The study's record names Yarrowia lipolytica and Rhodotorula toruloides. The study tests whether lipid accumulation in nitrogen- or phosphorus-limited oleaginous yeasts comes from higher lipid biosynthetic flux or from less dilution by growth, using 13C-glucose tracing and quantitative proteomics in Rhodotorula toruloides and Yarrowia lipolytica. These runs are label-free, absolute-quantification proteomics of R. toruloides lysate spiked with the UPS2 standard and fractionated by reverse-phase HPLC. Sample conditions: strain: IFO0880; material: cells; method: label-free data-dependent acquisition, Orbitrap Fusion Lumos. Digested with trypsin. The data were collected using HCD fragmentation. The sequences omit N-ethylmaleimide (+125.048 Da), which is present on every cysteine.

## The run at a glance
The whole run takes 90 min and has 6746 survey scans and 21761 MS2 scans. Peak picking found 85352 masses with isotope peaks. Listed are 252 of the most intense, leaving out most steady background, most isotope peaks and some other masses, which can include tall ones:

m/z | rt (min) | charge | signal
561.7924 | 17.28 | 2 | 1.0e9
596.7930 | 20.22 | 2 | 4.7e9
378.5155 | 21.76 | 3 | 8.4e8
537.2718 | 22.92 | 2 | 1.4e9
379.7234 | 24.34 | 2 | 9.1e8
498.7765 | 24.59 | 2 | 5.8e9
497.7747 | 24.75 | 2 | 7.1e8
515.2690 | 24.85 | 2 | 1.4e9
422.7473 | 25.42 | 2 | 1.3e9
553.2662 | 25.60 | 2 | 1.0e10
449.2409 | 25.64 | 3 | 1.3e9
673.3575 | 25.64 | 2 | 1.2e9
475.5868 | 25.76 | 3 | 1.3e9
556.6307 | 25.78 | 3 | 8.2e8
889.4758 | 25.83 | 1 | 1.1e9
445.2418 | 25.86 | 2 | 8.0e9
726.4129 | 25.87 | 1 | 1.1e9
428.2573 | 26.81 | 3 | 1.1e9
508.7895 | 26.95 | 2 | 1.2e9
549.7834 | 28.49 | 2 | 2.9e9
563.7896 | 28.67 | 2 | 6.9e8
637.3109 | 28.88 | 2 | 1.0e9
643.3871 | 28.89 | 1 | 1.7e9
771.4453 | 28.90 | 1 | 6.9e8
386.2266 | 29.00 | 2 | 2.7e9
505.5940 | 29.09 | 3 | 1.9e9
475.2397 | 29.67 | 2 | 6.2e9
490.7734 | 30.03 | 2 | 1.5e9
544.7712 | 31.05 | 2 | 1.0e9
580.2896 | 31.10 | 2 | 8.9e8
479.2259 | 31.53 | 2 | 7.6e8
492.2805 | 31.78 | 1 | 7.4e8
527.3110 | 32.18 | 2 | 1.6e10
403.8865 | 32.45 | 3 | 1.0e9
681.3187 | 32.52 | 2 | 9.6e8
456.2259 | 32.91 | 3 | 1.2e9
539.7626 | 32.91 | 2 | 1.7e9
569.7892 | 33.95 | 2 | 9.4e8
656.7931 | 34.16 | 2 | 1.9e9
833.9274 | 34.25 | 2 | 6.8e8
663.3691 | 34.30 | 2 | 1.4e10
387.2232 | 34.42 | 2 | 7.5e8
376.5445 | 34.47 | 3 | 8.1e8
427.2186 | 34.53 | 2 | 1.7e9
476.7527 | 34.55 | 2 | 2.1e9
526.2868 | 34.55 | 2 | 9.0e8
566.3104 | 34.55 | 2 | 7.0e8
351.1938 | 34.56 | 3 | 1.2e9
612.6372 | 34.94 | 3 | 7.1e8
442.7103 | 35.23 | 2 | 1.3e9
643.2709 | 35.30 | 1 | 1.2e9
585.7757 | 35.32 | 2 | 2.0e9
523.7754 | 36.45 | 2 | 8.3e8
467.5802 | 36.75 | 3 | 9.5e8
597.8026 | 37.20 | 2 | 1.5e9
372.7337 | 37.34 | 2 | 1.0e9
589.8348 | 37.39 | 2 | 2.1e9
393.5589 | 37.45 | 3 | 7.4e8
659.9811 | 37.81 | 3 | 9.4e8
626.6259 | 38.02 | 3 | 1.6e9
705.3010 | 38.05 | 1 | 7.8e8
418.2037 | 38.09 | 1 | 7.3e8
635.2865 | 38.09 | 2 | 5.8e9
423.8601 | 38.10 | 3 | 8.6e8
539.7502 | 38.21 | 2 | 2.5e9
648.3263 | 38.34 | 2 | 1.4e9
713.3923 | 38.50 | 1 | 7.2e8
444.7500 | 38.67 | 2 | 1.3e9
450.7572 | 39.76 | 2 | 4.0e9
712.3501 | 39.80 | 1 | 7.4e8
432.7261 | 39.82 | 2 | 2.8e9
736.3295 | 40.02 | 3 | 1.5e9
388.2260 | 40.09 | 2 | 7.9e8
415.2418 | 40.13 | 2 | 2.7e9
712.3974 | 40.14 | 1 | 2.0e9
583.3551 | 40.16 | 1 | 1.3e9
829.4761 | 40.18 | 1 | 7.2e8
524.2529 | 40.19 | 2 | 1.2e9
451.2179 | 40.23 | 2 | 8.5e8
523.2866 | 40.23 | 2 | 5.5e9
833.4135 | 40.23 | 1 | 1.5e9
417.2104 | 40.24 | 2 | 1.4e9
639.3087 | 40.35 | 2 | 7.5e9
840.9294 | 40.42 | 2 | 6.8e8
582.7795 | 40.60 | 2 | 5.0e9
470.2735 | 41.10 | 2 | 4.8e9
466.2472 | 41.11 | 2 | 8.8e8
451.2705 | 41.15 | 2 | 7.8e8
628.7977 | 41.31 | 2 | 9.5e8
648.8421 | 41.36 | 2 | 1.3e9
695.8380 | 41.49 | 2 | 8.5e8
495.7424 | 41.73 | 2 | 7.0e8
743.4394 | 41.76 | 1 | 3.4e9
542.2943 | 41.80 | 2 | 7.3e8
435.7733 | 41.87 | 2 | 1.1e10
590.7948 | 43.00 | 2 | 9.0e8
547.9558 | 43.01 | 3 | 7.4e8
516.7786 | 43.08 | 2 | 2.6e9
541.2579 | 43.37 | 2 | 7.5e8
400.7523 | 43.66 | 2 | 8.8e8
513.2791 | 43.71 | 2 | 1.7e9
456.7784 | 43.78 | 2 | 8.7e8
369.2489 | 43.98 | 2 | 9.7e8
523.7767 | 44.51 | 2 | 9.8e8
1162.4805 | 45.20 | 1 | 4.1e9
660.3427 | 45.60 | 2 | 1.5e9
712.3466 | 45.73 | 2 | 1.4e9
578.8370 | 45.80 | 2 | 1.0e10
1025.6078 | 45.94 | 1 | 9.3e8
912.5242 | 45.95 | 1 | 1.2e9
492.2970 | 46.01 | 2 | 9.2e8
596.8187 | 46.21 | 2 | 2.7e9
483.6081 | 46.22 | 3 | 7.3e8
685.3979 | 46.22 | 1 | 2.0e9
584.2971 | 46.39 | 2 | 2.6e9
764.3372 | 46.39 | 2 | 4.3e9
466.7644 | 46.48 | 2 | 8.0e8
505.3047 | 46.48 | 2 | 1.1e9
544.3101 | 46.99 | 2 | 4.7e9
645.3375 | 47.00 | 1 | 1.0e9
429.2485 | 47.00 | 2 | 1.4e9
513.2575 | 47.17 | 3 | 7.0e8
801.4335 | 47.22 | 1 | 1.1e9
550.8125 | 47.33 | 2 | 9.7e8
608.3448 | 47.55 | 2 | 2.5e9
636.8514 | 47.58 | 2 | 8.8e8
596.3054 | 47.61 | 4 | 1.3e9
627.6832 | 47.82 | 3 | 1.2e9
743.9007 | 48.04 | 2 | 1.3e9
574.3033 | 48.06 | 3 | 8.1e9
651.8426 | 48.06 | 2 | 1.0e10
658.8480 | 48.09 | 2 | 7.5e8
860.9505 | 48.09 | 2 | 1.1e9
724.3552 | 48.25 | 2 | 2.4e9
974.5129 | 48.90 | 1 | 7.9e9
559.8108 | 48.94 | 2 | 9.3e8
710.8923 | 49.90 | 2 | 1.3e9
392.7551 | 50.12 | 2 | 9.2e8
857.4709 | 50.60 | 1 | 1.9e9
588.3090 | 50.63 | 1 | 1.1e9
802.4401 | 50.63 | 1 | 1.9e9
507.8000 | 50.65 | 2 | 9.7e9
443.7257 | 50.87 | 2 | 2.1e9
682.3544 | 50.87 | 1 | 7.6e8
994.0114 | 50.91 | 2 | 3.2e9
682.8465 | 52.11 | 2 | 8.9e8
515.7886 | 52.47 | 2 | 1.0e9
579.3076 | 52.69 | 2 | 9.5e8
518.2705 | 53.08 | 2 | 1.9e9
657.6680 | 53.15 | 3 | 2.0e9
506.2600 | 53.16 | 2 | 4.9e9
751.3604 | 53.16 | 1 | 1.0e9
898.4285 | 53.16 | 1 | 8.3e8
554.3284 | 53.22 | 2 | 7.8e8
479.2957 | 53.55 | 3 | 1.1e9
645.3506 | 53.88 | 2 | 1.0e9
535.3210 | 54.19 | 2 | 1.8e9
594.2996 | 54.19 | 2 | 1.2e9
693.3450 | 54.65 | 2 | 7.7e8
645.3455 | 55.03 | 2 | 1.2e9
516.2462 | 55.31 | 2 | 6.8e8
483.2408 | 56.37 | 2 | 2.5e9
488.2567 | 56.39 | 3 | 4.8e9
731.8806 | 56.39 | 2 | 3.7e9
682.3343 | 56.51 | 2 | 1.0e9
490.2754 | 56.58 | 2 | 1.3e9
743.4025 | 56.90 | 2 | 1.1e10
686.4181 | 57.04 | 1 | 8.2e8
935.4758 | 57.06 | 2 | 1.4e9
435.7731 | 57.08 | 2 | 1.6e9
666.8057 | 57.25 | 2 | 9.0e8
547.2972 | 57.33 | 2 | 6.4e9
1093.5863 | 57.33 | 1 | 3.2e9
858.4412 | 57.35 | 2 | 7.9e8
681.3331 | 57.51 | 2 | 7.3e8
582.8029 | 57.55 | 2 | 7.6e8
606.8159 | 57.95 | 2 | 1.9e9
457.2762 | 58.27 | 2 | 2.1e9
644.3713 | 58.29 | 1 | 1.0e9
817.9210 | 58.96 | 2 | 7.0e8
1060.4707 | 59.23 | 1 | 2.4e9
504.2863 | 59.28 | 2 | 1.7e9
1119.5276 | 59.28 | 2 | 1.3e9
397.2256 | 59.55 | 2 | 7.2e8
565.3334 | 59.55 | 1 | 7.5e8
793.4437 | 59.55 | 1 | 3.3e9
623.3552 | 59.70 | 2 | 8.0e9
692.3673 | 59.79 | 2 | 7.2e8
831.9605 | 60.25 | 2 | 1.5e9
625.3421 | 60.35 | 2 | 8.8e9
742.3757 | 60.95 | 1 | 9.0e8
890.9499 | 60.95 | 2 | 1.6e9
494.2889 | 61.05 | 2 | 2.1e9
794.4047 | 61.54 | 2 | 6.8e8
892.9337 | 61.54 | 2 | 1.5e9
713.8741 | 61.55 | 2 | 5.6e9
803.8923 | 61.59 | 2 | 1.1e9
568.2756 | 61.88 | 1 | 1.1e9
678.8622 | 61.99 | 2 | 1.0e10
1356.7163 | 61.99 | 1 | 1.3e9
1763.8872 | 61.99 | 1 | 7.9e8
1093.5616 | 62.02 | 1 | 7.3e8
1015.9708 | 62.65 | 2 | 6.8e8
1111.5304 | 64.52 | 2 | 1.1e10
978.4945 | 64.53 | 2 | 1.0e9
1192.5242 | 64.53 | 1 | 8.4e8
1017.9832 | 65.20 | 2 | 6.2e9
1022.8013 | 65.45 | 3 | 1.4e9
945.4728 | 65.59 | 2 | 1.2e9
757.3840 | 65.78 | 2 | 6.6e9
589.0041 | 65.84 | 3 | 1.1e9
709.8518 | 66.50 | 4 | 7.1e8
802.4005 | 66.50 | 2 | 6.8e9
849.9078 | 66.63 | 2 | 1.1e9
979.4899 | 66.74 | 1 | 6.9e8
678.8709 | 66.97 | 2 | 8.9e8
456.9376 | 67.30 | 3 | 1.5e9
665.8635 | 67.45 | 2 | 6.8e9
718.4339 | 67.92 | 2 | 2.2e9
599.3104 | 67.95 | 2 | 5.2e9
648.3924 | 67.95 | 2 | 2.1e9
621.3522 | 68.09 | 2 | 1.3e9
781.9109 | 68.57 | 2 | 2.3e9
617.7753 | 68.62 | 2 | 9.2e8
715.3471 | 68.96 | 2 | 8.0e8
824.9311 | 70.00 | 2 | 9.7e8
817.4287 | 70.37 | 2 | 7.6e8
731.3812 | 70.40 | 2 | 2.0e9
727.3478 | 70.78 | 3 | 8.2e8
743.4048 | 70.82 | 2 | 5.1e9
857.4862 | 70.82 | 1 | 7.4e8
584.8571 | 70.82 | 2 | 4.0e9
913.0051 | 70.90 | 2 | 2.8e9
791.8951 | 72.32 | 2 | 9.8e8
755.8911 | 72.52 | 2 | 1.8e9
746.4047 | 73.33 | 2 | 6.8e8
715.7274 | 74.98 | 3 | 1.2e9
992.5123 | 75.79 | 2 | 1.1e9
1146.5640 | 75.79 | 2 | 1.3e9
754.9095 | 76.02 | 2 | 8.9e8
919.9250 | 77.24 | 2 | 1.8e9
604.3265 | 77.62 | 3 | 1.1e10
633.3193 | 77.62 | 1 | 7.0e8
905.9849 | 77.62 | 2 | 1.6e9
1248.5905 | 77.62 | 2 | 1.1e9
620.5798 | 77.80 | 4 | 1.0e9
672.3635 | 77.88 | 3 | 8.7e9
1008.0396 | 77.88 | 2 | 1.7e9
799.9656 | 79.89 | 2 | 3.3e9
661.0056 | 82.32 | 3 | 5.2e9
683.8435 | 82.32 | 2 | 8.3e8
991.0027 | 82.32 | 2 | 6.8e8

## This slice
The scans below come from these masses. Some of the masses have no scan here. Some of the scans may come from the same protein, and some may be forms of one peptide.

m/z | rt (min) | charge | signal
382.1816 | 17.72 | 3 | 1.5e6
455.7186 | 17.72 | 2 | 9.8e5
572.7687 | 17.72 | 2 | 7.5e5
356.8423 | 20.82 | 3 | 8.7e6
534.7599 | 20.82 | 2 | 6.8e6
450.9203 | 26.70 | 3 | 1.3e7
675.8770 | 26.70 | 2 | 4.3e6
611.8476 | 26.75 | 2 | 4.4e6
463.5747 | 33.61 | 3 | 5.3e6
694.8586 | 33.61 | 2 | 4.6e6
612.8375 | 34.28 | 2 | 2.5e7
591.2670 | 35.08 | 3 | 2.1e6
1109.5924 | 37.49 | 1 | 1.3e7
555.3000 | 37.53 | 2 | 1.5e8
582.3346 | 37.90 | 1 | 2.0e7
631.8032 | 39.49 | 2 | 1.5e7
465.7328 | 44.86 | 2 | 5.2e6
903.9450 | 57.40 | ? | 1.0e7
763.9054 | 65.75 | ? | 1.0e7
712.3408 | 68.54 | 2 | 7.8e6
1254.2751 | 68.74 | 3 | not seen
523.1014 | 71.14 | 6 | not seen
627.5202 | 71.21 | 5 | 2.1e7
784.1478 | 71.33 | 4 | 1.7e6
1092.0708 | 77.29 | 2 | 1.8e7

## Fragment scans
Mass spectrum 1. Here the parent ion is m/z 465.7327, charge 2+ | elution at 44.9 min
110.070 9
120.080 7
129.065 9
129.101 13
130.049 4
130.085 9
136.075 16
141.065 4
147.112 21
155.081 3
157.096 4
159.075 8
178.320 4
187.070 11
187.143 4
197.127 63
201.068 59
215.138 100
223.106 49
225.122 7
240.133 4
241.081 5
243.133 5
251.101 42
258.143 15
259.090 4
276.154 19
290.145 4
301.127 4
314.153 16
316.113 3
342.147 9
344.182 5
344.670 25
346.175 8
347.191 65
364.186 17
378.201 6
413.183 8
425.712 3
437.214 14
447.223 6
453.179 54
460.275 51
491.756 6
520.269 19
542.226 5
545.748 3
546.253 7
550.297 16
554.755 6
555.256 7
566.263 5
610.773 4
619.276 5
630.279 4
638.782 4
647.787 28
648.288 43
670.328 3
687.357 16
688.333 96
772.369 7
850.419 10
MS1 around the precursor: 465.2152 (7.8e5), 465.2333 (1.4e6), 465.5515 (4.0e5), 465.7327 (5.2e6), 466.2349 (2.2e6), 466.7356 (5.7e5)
Assignments:
  147.112 y1+ +K
  276.154 y2+ +E
  347.191 y3+ +A
  460.275 y4+ +L
  688.333 y5+ +C
  344.670 y5++
  243.133 b2+ +EI
  129.101 y1-H2O+
  130.085 y1-NH3+
  258.143 y2-H2O+
  225.122 b2-H2O+
  453.179 b3-H2O+
  566.263 b4-H2O+
  215.138 a2+
  314.153 int(IC-CO)
  342.147 int(IC)
  413.183 int(CLA)
  542.226 int(CLAE)
Proposed peptide: EICLAEK
Confidence in the match: 90%
Source protein: Replication factor C subunit 2 (RHTO0S_07e07888g, A0A061B0S6)

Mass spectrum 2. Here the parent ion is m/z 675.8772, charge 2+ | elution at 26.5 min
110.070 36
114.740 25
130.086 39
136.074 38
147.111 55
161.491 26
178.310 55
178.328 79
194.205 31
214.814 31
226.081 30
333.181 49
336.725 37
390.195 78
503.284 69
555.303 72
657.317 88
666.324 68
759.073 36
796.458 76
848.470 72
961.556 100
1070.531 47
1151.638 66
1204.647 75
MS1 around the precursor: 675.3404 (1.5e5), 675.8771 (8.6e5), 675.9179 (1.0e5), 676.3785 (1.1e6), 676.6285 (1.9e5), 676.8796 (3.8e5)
Assignments:
  147.111 y1+ +K
  333.181 y3+ +GE
  390.195 y4+ +G
  503.284 y5+ +I
  796.458 y8+ +PPV
  1151.638 y11+ +AQR
  555.303 b6+
  848.470 b9+ +PPV
  961.556 b10+ +I
  1204.647 b13+ +GGE
  130.086 y1-NH3+
Proposed peptide: GAAAQRPPVIGGEK
Confidence in the match: 90%
Source protein: Transmembrane protein (AAT19DRAFT_11975, A0A2T0AEY1)

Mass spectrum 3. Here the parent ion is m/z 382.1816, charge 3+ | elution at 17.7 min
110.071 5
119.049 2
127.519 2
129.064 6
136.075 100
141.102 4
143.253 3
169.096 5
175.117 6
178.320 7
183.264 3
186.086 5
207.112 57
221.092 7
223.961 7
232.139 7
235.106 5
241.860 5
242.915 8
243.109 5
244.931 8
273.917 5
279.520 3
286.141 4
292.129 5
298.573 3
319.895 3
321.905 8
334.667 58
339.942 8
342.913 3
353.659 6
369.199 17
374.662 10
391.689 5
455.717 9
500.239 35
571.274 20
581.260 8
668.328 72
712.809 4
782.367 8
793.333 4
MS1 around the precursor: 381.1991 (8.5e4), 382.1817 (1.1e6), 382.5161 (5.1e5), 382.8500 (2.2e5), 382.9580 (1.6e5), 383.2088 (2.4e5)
Assignments:
  175.117 y1+ +R
  232.139 y2+ +G
  369.199 y3+ +H
  500.239 y4+ +M
  571.274 y5+ +A
  286.141 y5++
  668.328 y6+ +P
  334.667 y6++
  782.367 y7+ +N
  391.689 y7++
  455.717 y9++ +GA
  235.106 b2+ +AY
  292.129 b3+ +G
  207.112 a2+
  129.064 int(GA)
  141.102 int(PA-CO)
  169.096 int(PA)
  186.086 int(AN)
  221.092 int(YG)
  243.109 int(GAN)
  110.071 H immonium
  136.075 Y immonium
Proposed peptide: AYGANPAMHGR
Confidence in the match: 99%
Source protein: protein kinase C (FGENESH: predicted gene_14.205, A0A0K3CMC6)

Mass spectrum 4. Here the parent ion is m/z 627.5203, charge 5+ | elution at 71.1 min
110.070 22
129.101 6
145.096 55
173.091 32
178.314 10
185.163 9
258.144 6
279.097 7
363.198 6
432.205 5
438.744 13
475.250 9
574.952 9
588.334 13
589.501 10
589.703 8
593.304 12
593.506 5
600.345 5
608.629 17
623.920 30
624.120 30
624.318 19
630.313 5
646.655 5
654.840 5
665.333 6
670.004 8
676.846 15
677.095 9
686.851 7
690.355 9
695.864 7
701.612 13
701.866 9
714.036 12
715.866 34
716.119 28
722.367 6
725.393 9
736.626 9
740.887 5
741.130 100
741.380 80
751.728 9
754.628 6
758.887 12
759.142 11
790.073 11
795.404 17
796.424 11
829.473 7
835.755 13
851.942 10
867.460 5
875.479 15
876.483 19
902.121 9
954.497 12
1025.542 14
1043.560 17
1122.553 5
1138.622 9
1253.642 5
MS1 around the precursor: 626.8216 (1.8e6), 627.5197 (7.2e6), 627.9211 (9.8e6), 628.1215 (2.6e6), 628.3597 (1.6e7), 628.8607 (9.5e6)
Assignments:
  475.250 y4+
  588.334 y5+ +L
  725.393 y6+ +H
  363.198 y6++
  796.424 y7+ +A
  867.460 y8+ +A
  954.497 y9+ +S
  1025.542 y10+ +A
  1138.622 y11+ +I
  1253.642 y12+ +D
  695.864 y13++ +H
  795.404 y15++ +AQ
  851.942 y16++ +L
  690.355 y20+++
  714.036 y21+++ +A
  751.728 y22+++ +I
  790.073 y23+++ +D
  835.755 y24+++ +H
  902.121 y26+++ +AQ
  173.091 b2+ +TA
  129.101 y1-H2O+
  258.144 y2-H2O+
  686.851 y13-H2O++
  432.205 b9-H2O++
  145.096 a2+
  623.920 prec-H2O^5
  624.120 prec-NH3^5
  110.070 H immonium
  624.318 prec-NH3^5 isotope
Proposed peptide: TATGVAQHDIASAAHLAQHDIASAAHLAQEK
Confidence in the match: 99%
Source protein: BY PROTMAP: gi|342319849|gb|EGU11794.1| MPU1p [Rhodotorula glutinis ATCC 204091] (FGENESH: predicted gene_3.217, A0A0K3CBJ3)

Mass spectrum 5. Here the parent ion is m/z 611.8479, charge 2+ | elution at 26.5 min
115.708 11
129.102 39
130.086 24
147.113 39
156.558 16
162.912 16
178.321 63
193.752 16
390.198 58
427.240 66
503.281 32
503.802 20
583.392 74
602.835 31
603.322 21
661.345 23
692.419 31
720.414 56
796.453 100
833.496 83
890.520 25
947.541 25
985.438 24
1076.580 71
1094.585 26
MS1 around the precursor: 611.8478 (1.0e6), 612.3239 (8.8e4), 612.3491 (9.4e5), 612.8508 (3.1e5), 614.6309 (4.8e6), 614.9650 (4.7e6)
Compared with scan 2, this peptide measures about 128.06 Da lighter. Recurring here: scan 2's y1+, y4+, y5+ and y8+. Moved by the same mass: that scan's b6+ to 427.240 (b4+ here), b9+ to 720.414 (b7+ here), b10+ to 833.496 (b8+ here), b13+ to 1076.580 (b11+ here).
Assignments:
  147.113 y1+ +K
  390.198 y4+ +GGE
  503.281 y5+ +I
  796.453 y8+ +PPV
  427.240 b4+
  720.414 b7+ +PPV
  833.496 b8+ +I
  890.520 b9+ +G
  947.541 b10+ +G
  1076.580 b11+ +E
  129.102 y1-H2O+
  130.086 y1-NH3+
  692.419 a7+
Proposed peptide: AAQRPPVIGGEK
Confidence in the match: 99%
Source protein: Transmembrane protein (AAT19DRAFT_11975, A0A2T0AEY1)

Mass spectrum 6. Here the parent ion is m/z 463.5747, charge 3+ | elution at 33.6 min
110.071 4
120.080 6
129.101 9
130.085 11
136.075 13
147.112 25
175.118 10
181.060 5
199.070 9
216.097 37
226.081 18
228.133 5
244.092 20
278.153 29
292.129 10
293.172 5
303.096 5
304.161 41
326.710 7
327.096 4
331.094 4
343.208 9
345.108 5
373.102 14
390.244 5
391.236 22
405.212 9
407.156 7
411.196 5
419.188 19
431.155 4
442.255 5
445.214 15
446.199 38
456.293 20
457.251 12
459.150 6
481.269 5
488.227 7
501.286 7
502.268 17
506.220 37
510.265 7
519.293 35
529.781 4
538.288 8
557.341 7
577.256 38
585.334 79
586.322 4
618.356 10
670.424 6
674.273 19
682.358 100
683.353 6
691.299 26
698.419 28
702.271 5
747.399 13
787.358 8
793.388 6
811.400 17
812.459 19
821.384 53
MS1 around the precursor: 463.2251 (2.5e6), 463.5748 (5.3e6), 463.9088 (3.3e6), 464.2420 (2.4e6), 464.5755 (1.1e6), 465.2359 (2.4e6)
Assignments:
  175.118 y1+ +R
  304.161 y2+ +E
  419.188 y3+ +D
  506.220 y4+ +S
  577.256 y5+ +A
  691.299 y6+ +N
  343.208 b3+ +SRV
  456.293 b4+ +L
  585.334 b5+ +E
  293.172 b5++
  698.419 b6+ +L
  812.459 b7+ +N
  442.255 b8++ +A
  674.273 y6-NH3+
  787.358 y7-NH3+
  557.341 a5+
  670.424 a6+
Proposed peptide: SRVLELNASDER
Confidence in the match: 99%
Source protein: Replication factor C subunit 2 (RHTO0S_07e07888g, A0A061B0S6)

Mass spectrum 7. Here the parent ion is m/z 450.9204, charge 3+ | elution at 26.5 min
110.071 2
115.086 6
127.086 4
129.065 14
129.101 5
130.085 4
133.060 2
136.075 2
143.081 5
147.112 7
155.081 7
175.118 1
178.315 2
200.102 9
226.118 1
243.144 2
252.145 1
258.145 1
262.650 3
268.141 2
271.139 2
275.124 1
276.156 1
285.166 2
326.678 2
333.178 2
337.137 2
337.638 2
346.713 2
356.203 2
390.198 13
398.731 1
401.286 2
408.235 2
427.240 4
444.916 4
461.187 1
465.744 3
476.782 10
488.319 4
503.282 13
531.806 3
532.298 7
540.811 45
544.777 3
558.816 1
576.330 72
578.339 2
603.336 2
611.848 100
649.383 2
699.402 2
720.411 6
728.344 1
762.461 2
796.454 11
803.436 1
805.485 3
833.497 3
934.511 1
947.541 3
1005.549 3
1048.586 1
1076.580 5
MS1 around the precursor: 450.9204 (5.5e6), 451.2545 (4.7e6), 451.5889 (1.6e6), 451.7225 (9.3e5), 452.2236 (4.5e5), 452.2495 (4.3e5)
The same neutral mass as scan 2, at another charge and at about the same time. Shared peaks include scan 2's y1+, y3+, y4+, y5+ and y8+.
Assignments:
  147.112 y1+ +K
  276.156 y2+ +E
  333.178 y3+ +G
  390.198 y4+ +G
  503.282 y5+ +I
  252.145 y5++
  699.402 y7+ +PV
  796.454 y8+ +P
  398.731 y8++
  476.782 y9++ +R
  540.811 y10++ +Q
  576.330 y11++ +A
  611.848 y12++ +A
  408.235 y12+++
  129.065 b2+ +GA
  200.102 b3+ +A
  271.139 b4+ +A
  326.678 b7++ +QRP
  129.101 y1-H2O+
  130.085 y1-NH3+
  258.145 y2-H2O+
  531.806 y10-H2O++
  532.298 y10-NH3++
  603.336 y12-NH3++
  243.144 a4+
  444.916 prec-H2O+++
  115.086 int(AA-CO)
  143.081 int(AA)
  285.166 int(QR)
  356.203 int(AQR)
  427.240 int(AAQR)
Proposed peptide: GAAAQRPPVIGGEK
Confidence in the match: 99%
Source protein: Transmembrane protein (AAT19DRAFT_11975, A0A2T0AEY1)

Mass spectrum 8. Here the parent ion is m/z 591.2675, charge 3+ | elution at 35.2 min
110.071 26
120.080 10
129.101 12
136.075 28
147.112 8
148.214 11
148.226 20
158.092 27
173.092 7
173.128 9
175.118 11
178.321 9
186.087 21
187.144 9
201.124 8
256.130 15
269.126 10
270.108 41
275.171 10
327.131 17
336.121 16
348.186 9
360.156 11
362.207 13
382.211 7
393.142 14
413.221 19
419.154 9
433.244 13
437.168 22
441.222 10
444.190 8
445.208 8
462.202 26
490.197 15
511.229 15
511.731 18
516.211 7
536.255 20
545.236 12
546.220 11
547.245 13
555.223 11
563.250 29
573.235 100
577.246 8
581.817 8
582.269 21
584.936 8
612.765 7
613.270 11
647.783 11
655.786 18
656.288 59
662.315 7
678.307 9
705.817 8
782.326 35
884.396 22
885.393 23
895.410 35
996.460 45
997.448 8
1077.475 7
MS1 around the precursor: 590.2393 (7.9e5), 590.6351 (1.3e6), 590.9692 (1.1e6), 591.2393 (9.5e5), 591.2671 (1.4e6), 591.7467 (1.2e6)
Assignments: no ion series assigned
Proposed peptide: no reliable match

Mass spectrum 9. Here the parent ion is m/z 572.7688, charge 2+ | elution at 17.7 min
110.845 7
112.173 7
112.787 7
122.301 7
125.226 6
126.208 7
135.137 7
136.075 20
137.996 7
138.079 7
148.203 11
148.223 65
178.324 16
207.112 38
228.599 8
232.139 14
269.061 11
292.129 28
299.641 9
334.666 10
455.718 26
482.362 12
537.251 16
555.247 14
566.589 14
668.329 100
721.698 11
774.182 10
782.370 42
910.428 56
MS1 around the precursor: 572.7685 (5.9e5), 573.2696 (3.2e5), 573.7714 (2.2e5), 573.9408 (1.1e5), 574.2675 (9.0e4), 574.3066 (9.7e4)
Same neutral mass as scan 3, at another charge and at about the same time. Recurring here: that scan's b3+, y2+, y6+, y6++, y7+ and y9++.
Assignments:
  232.139 y2+ +GR
  668.329 y6+
  334.666 y6++
  782.370 y7+ +N
  910.428 y9+ +GA
  455.718 y9++
  537.251 y10++ +Y
  292.129 b3+ +AYG
  207.112 a2+
  136.075 Y immonium
Proposed peptide: AYGANPAMHGR
Confidence in the match: 99%
Source protein: protein kinase C (FGENESH: predicted gene_14.205, A0A0K3CMC6)

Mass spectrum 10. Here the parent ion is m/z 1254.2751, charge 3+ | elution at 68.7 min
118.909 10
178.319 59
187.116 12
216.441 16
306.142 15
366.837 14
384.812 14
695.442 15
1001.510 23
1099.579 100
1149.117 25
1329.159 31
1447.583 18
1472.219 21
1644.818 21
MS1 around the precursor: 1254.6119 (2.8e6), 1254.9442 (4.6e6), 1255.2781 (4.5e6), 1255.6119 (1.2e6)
Assignments:
  1001.510 y21++
  1099.579 y23++ +PV
  1149.117 y24++ +V
  1329.159 y27++ +MND
  1472.219 y30++ +SAQ
  1644.818 y35++
  1447.583 b16-NH3+
  306.142 int(GTF)
Proposed peptide: VTQGSGGSGSSAQMNDVPVGGLNREESLAGTFGVGGPGVK
Confidence in the match: 60%
Source protein: protein kinase C (FGENESH: predicted gene_14.205, A0A0K3CMC6), if the peptide is right

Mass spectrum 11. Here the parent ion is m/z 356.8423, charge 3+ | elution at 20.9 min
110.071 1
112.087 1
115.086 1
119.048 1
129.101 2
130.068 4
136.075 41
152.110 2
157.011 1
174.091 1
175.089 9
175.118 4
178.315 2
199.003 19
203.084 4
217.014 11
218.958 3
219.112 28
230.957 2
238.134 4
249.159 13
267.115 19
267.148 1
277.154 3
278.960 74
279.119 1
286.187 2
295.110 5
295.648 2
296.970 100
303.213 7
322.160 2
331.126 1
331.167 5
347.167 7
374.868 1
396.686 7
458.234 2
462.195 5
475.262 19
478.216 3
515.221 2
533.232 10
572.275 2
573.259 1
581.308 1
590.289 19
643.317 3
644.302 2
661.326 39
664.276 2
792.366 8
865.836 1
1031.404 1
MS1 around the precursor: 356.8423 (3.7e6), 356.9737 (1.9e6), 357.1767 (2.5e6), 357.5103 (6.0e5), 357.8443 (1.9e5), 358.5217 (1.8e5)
Assignments:
  303.213 y2+ +RK
  152.110 y2++
  475.262 y4+ +GD
  238.134 y4++
  590.289 y5+ +D
  295.648 y5++
  661.326 y6+ +A
  331.167 y6++
  792.366 y7+ +M
  396.686 y7++
  478.216 y8++ +Y
  277.154 b2+ +LY
  129.101 y1-H2O+
  286.187 y2-NH3+
  458.234 y4-NH3+
  572.275 y5-H2O+
  573.259 y5-NH3+
  643.317 y6-H2O+
  644.302 y6-NH3+
  322.160 y6-H2O++
  249.159 a2+
  112.087 R-NH3 immonium
  136.075 Y immonium
Proposed peptide: LYMADGDRK
Confidence in the match: 99%
Source protein: protein kinase C (FGENESH: predicted gene_14.205, A0A0K3CMC6)

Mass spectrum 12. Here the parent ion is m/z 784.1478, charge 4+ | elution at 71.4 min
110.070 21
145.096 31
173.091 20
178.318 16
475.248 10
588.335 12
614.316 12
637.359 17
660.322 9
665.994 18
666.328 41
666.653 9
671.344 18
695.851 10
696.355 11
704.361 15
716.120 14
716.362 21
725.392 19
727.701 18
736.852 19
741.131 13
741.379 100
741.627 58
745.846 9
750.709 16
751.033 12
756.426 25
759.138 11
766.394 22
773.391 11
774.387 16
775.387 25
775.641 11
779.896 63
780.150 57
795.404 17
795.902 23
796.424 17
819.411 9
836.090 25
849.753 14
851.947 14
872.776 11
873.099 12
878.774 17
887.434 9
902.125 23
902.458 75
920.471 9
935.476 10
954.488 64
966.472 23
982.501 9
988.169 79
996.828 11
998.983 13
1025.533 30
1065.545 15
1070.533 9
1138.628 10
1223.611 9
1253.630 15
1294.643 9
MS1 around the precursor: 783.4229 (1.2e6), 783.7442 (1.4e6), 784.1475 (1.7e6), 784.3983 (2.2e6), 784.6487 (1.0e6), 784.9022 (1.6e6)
The same neutral mass as scan 4, in a different charge state and at about the same time. The peaks in common include scan 4's y9+, y10+, y11+, y12+, y13++, y15++, y16++ and y26+++.
Assignments:
  475.248 y4+
  588.335 y5+ +L
  725.392 y6+ +H
  796.424 y7+ +A
  954.488 y9+ +SA
  1025.533 y10+ +A
  1138.628 y11+ +I
  1253.630 y12+ +D
  695.851 y13++ +H
  795.404 y15++ +AQ
  851.947 y16++ +L
  920.471 y17++ +H
  1070.533 y21++
  902.125 y26+++
  741.131 y29++++ +TGV
  173.091 b2+ +TA
  766.394 b8+
  1065.545 b11+ +DIA
  1223.611 b13+ +SA
  1294.643 b14+ +A
  716.362 b15++ +H
  665.994 b20+++
  982.501 y19-H2O++
  145.096 a2+
  779.896 prec-NH3++++
  110.070 H immonium
  666.328 b20+++ isotope
  696.355 y13++ isotope
  780.150 prec-NH3++++ isotope
  795.902 y15++ isotope
Proposed peptide: TATGVAQHDIASAAHLAQHDIASAAHLAQEK
Confidence in the match: 99%
Source protein: BY PROTMAP: gi|342319849|gb|EGU11794.1| MPU1p [Rhodotorula glutinis ATCC 204091] (FGENESH: predicted gene_3.217, A0A0K3CBJ3)

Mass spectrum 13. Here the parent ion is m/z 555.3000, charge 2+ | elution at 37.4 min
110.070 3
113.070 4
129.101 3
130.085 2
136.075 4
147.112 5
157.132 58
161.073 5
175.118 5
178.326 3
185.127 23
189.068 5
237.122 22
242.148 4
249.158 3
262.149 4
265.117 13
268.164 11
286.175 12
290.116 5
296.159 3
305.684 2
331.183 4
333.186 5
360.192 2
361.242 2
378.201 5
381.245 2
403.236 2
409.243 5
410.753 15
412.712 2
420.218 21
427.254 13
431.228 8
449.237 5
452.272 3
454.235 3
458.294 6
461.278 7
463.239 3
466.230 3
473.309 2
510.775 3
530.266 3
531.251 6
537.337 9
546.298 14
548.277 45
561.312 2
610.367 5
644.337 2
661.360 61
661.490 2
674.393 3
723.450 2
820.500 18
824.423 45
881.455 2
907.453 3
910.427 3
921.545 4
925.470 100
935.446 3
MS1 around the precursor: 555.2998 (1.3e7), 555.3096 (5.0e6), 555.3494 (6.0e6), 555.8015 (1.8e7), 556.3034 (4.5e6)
Assignments:
  175.118 y1+ +R
  262.149 y2+ +S
  333.186 y3+ +A
  420.218 y4+ +S
  548.277 y5+ +Q
  661.360 y6+ +L
  331.183 y6++
  824.423 y7+ +Y
  412.712 y7++
  925.470 y8+ +T
  463.239 y8++
  185.127 b2+ +AI
  286.175 b3+ +T
  449.237 b4+ +Y
  530.266 y5-H2O+
  531.251 y5-NH3+
  644.337 y6-NH3+
  907.453 y8-H2O+
  454.235 y8-H2O++
  510.775 y9-H2O++
  268.164 b3-H2O+
  431.228 b4-H2O+
  157.132 a2+
  546.298 prec-H2O++
  237.122 int(TY-CO)
  242.148 int(LQ)
  265.117 int(TY)
  360.192 int(ITY-H2O)
  378.201 int(ITY)
  136.075 Y immonium
Proposed peptide: AITYLQSASR
Confidence in the match: 99%
Source protein: Replication factor C subunit 2 (RHTO0S_07e07888g, A0A061B0S6)

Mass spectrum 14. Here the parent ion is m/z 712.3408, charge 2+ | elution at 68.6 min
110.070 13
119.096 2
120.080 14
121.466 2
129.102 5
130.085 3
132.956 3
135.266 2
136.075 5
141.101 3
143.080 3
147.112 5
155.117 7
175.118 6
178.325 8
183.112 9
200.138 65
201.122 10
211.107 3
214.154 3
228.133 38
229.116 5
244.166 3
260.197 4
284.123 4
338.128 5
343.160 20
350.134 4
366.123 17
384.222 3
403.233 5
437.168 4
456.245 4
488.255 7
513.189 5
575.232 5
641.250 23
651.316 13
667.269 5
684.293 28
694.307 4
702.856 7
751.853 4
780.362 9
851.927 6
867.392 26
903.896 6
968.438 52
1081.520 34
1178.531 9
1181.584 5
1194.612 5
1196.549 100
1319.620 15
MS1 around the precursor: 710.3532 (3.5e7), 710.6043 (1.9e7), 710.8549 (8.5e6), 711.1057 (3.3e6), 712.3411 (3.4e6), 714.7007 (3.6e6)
Assignments:
  147.112 y1+ +K
  260.197 y2+ +L
  488.255 y3+ +C
  651.316 y4+ +Y
  780.362 y5+ +E
  867.392 y6+ +S
  968.438 y7+ +T
  1081.520 y8+ +L
  1196.549 y9+ +D
  228.133 b2+ +NL
  343.160 b3+ +D
  456.245 b4+ +L
  129.102 y1-H2O+
  130.085 y1-NH3+
  1178.531 y9-H2O+
  211.107 b2-NH3+
  200.138 a2+
  201.122 int(LD-CO)
  229.116 int(LD)
  136.075 Y immonium
Proposed peptide: NLDLTSEYCLK
Confidence in the match: 99%
Source protein: BY PROTMAP: gi|342319849|gb|EGU11794.1| MPU1p [Rhodotorula glutinis ATCC 204091] (FGENESH: predicted gene_3.217, A0A0K3CBJ3)

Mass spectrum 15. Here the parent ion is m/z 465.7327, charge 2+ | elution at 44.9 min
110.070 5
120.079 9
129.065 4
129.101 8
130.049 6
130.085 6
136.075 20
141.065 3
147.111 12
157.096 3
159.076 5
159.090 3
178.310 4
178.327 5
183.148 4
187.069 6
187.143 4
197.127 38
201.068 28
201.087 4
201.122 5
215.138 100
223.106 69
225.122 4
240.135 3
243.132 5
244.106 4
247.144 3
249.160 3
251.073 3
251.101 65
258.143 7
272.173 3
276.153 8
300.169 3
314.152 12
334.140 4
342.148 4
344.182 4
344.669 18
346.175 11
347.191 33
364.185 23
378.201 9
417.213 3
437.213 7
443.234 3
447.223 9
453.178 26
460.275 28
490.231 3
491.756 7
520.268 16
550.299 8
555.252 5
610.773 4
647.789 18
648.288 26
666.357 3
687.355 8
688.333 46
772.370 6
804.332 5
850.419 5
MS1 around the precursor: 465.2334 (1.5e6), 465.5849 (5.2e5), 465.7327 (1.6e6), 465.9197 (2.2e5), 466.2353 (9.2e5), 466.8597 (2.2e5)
Same precursor as scan 1 and at about the same time. Recurring here: scan 1's b2+, y1+, y2+, y3+, y4+, y5+ and y5++.
Assignments:
  147.111 y1+ +K
  276.153 y2+ +E
  347.191 y3+ +A
  460.275 y4+ +L
  688.333 y5+ +C
  344.669 y5++
  243.132 b2+ +EI
  129.101 y1-H2O+
  130.085 y1-NH3+
  258.143 y2-H2O+
  225.122 b2-H2O+
  453.178 b3-H2O+
  215.138 a2+
Proposed peptide: EICLAEK
Confidence in the match: 85%
Source protein: Replication factor C subunit 2 (RHTO0S_07e07888g, A0A061B0S6)

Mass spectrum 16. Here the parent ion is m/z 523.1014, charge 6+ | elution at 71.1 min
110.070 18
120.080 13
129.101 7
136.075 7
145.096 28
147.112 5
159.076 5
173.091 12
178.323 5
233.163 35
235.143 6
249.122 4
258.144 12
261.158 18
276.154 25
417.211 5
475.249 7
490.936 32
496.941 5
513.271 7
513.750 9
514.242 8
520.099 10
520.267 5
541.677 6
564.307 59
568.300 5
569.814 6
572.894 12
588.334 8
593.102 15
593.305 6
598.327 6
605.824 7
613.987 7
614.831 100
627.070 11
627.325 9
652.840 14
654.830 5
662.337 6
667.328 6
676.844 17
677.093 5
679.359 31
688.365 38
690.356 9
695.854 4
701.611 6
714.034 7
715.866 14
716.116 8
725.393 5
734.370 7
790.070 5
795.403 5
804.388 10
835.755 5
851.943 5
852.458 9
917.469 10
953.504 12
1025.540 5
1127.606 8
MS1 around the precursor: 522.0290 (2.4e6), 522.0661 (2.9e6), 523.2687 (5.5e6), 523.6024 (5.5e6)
The same neutral mass as scan 4, in a different charge state and at about the same time. Recurring here: that scan's y10+, y13++, y15++, y16++, y20+++, y21+++, y23+++ and y24+++.
Assignments:
  147.112 y1+ +K
  276.154 y2+ +E
  475.249 y4+ +AQ
  588.334 y5+ +L
  725.393 y6+ +H
  1025.540 y10+
  513.271 y10++
  569.814 y11++ +I
  627.325 y12++ +D
  695.854 y13++ +H
  795.403 y15++ +AQ
  851.943 y16++ +L
  568.300 y16+++
  613.987 y17+++ +H
  690.356 y20+++ +SAA
  714.034 y21+++ +A
  790.070 y23+++ +DI
  835.755 y24+++ +H
  173.091 b2+ +TA
  129.101 y1-H2O+
  258.144 y2-H2O+
  145.096 a2+
  520.099 prec-H2O^6
  520.267 prec-NH3^6
  110.070 H immonium
Proposed peptide: TATGVAQHDIASAAHLAQHDIASAAHLAQEK
Confidence in the match: 99%
Source protein: BY PROTMAP: gi|342319849|gb|EGU11794.1| MPU1p [Rhodotorula glutinis ATCC 204091] (FGENESH: predicted gene_3.217, A0A0K3CBJ3)

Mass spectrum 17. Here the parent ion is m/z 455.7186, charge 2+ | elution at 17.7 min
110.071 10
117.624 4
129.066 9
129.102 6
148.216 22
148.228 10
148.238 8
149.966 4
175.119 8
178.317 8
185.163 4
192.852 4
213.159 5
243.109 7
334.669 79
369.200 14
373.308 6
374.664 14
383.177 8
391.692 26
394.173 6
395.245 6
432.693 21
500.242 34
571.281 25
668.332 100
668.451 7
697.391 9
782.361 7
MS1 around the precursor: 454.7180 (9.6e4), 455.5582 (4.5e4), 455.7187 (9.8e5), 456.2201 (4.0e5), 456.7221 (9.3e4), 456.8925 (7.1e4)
Compared with scan 3, this peptide measures about 234.10 Da lighter. The two peak together, so the shorter may have broken off the longer in the ion source. Shared peaks include scan 3's y1+, y3+, y4+, y5+, y6+, y6++ and y7++.
Assignments:
  175.119 y1+ +R
  369.200 y3+ +HG
  500.242 y4+ +M
  571.281 y5+ +A
  668.332 y6+ +P
  334.669 y6++
  391.692 y7++ +N
  129.066 b2+ +GA
  243.109 b3+ +N
  383.177 y7-NH3++
  394.173 b5-NH3+
  110.071 H immonium
Proposed peptide: GANPAMHGR
Confidence in the match: 99%
Source protein: protein kinase C (FGENESH: predicted gene_14.205, A0A0K3CMC6)

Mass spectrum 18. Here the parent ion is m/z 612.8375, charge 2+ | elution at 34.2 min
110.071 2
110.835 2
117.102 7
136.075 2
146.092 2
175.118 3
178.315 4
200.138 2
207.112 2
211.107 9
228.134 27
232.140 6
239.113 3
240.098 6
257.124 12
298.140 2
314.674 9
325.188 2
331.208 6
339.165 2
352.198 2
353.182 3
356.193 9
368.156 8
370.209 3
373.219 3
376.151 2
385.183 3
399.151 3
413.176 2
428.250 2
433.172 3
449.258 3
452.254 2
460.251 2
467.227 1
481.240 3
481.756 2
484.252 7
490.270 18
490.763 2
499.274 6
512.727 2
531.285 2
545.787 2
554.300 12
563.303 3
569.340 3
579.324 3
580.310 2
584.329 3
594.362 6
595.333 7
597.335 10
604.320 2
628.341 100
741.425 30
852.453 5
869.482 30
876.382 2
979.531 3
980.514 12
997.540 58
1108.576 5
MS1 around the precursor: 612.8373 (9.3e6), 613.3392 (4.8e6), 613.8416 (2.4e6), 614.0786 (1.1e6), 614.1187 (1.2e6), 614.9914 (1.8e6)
Assignments:
  175.118 y1+ +R
  232.140 y2+ +G
  331.208 y3+ +V
  460.251 y4+ +E
  531.285 y5+ +A
  628.341 y6+ +P
  314.674 y6++
  741.425 y7+ +L
  869.482 y8+ +Q
  997.540 y9+ +Q
  499.274 y9++
  563.303 y10++ +Q
  228.134 b2+ +VQ
  356.193 b3+ +Q
  484.252 b4+ +Q
  597.335 b5+ +L
  852.453 y8-NH3+
  979.531 y9-H2O+
  980.514 y9-NH3+
  490.270 y9-H2O++
  490.763 y9-NH3++
  1108.576 y10-NH3+
  554.300 y10-H2O++
  211.107 b2-NH3+
  339.165 b3-NH3+
  467.227 b4-NH3+
  579.324 b5-H2O+
  580.310 b5-NH3+
  200.138 a2+
  569.340 a5+
  604.320 prec-NH3++
  257.124 int(QQ)
  298.140 int(PAE)
  370.209 int(QQL)
  385.183 int(QQQ)
Proposed peptide: VQQQLPAEVGR
Confidence in the match: 99%
Source protein: protein kinase C (FGENESH: predicted gene_14.205, A0A0K3CMC6)

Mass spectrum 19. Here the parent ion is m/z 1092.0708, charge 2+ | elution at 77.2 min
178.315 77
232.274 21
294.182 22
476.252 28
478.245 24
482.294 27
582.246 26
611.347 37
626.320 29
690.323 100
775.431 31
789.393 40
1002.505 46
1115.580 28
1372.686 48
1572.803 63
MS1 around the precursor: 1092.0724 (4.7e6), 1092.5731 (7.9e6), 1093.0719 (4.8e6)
Assignments:
  478.245 y4+
  690.323 y6+ +PD
  789.393 y7+ +V
  1002.505 y10+ +GGV
  1115.580 y11+ +I
  1372.686 y13+ +QE
  1572.803 y15+ +TV
  611.347 b6+
  482.294 int(PITAV)
Proposed peptide: EPITAVTVQEIGGVVPDGVM(ox)R
Confidence in the match: 90%
Source protein: Replication factor C subunit 2 (RHTO0S_07e07888g, A0A061B0S6)

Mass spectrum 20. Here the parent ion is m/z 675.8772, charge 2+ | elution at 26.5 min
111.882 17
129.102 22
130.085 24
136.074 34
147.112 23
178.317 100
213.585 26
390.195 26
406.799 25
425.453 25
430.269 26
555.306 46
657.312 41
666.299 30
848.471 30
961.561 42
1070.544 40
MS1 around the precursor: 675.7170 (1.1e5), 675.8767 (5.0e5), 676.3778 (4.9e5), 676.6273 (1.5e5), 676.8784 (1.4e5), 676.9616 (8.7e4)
Same precursor as scan 2 and at about the same time. The peaks in common include scan 2's b6+, b9+, b10+, y1+ and y4+.
Assignments:
  147.112 y1+ +K
  390.195 y4+ +GGE
  555.306 b6+
  848.471 b9+ +PPV
  961.561 b10+ +I
  129.102 y1-H2O+
  130.085 y1-NH3+
Proposed peptide: GAAAQRPPVIGGEK
Confidence in the match: 90%
Source protein: Transmembrane protein (AAT19DRAFT_11975, A0A2T0AEY1)

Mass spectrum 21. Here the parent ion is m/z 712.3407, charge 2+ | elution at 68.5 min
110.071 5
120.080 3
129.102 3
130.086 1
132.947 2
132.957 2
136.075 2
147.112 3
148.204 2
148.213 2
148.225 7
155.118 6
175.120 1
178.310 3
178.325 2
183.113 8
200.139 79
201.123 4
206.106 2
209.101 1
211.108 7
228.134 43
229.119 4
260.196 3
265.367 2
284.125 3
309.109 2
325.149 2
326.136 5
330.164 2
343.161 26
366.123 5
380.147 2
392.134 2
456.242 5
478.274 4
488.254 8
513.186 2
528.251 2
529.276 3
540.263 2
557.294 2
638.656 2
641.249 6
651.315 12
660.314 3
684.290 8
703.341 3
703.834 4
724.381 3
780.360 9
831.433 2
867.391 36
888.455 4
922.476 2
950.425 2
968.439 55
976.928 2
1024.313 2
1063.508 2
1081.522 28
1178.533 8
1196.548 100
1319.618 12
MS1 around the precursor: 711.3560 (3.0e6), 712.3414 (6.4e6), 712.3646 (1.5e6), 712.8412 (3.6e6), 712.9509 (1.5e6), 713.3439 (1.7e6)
Same precursor as scan 14 and at about the same time. Recurring here: scan 14's y2+, y3+, y4+, y5+, y6+, y7+, y8+ and y9+.
Assignments:
  147.112 y1+ +K
  260.196 y2+ +L
  488.254 y3+ +C
  651.315 y4+ +Y
  780.360 y5+ +E
  867.391 y6+ +S
  968.439 y7+ +T
  1081.522 y8+ +L
  1196.548 y9+ +D
  228.134 b2+ +NL
  343.161 b3+ +D
  456.242 b4+ +L
  557.294 b5+ +T
  129.102 y1-H2O+
  130.086 y1-NH3+
  950.425 y7-H2O+
  1063.508 y8-H2O+
  1178.533 y9-H2O+
  211.108 b2-NH3+
  325.149 b3-H2O+
  326.136 b3-NH3+
  540.263 b5-NH3+
  200.139 a2+
  703.341 prec-H2O++
  703.834 prec-NH3++
  201.123 int(LD-CO)
  229.119 int(LD)
  330.164 int(DLT)
  380.147 int(SEY)
  136.075 Y immonium
Proposed peptide: NLDLTSEYCLK
Confidence in the match: 99%
Source protein: BY PROTMAP: gi|342319849|gb|EGU11794.1| MPU1p [Rhodotorula glutinis ATCC 204091] (FGENESH: predicted gene_3.217, A0A0K3CBJ3)

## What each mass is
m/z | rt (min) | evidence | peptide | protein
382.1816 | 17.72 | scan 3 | AYGANPAMHGR | protein kinase C (A0A0K3CMC6)
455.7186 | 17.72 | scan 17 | GANPAMHGR | protein kinase C (A0A0K3CMC6)
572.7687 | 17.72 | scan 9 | AYGANPAMHGR | protein kinase C (A0A0K3CMC6)
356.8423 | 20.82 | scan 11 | LYMADGDRK | protein kinase C (A0A0K3CMC6)
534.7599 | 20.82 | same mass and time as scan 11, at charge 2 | LYMADGDRK | protein kinase C (A0A0K3CMC6)
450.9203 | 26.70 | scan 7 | GAAAQRPPVIGGEK | Transmembrane protein (A0A2T0AEY1)
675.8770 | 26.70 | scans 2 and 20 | GAAAQRPPVIGGEK | Transmembrane protein (A0A2T0AEY1)
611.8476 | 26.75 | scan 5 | AAQRPPVIGGEK | Transmembrane protein (A0A2T0AEY1)
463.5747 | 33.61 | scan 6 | SRVLELNASDER | Replication factor C subunit 2 (A0A061B0S6)
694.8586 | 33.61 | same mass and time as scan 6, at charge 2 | SRVLELNASDER | Replication factor C subunit 2 (A0A061B0S6)
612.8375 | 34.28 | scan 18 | VQQQLPAEVGR | protein kinase C (A0A0K3CMC6)
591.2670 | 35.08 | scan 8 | unlabelled | -
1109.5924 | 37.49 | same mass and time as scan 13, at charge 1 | AITYLQSASR | Replication factor C subunit 2 (A0A061B0S6)
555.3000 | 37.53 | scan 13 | AITYLQSASR | Replication factor C subunit 2 (A0A061B0S6)
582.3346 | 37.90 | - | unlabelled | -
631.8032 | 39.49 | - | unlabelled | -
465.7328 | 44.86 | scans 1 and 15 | EICLAEK | Replication factor C subunit 2 (A0A061B0S6)
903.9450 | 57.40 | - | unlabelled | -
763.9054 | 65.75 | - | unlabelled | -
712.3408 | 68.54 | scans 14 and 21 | NLDLTSEYCLK | BY PROTMAP: gi|342319849|gb|EGU11794.1| MPU1p [Rhodotorula glutinis ATCC 204091] (A0A0K3CBJ3)
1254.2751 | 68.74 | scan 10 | VTQGSGGSGSSAQMNDVPVGGLNREESLAGTFGVGGPGVK (uncertain) | protein kinase C (A0A0K3CMC6), if the peptide is right
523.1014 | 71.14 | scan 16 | TATGVAQHDIASAAHLAQHDIASAAHLAQEK | BY PROTMAP: gi|342319849|gb|EGU11794.1| MPU1p [Rhodotorula glutinis ATCC 204091] (A0A0K3CBJ3)
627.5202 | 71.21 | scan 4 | TATGVAQHDIASAAHLAQHDIASAAHLAQEK | BY PROTMAP: gi|342319849|gb|EGU11794.1| MPU1p [Rhodotorula glutinis ATCC 204091] (A0A0K3CBJ3)
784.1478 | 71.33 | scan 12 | TATGVAQHDIASAAHLAQHDIASAAHLAQEK | BY PROTMAP: gi|342319849|gb|EGU11794.1| MPU1p [Rhodotorula glutinis ATCC 204091] (A0A0K3CBJ3)
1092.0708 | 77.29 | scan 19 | EPITAVTVQEIGGVVPDGVM(ox)R | Replication factor C subunit 2 (A0A061B0S6)

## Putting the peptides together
- Scans 1, 6, 13, 15 and 19: 4 peptides of Replication factor C subunit 2 (RHTO0S_07e07888g, A0A061B0S6). These scans cover residues 138-149, 248-254, 276-285 and 292-312 of its 418 residues.
- Scans 2, 5, 7 and 20: 2 peptides of Transmembrane protein (AAT19DRAFT_11975, A0A2T0AEY1). These scans cover residues 138-151 of its 257 residues.
- Scans 3, 9, 11, 17 and 18: 4 peptides of protein kinase C (FGENESH: predicted gene_14.205, A0A0K3CMC6). These scans cover residues 607-617, 688-696 and 1144-1154 of its 1715 residues. Scan 10 may belong here too.
- Scans 4, 12, 14, 16 and 21: 2 peptides of BY PROTMAP: gi|342319849|gb|EGU11794.1| MPU1p [Rhodotorula glutinis ATCC 204091] (FGENESH: predicted gene_3.217, A0A0K3CBJ3). These scans cover residues 42-52 and 275-305 of its 854 residues.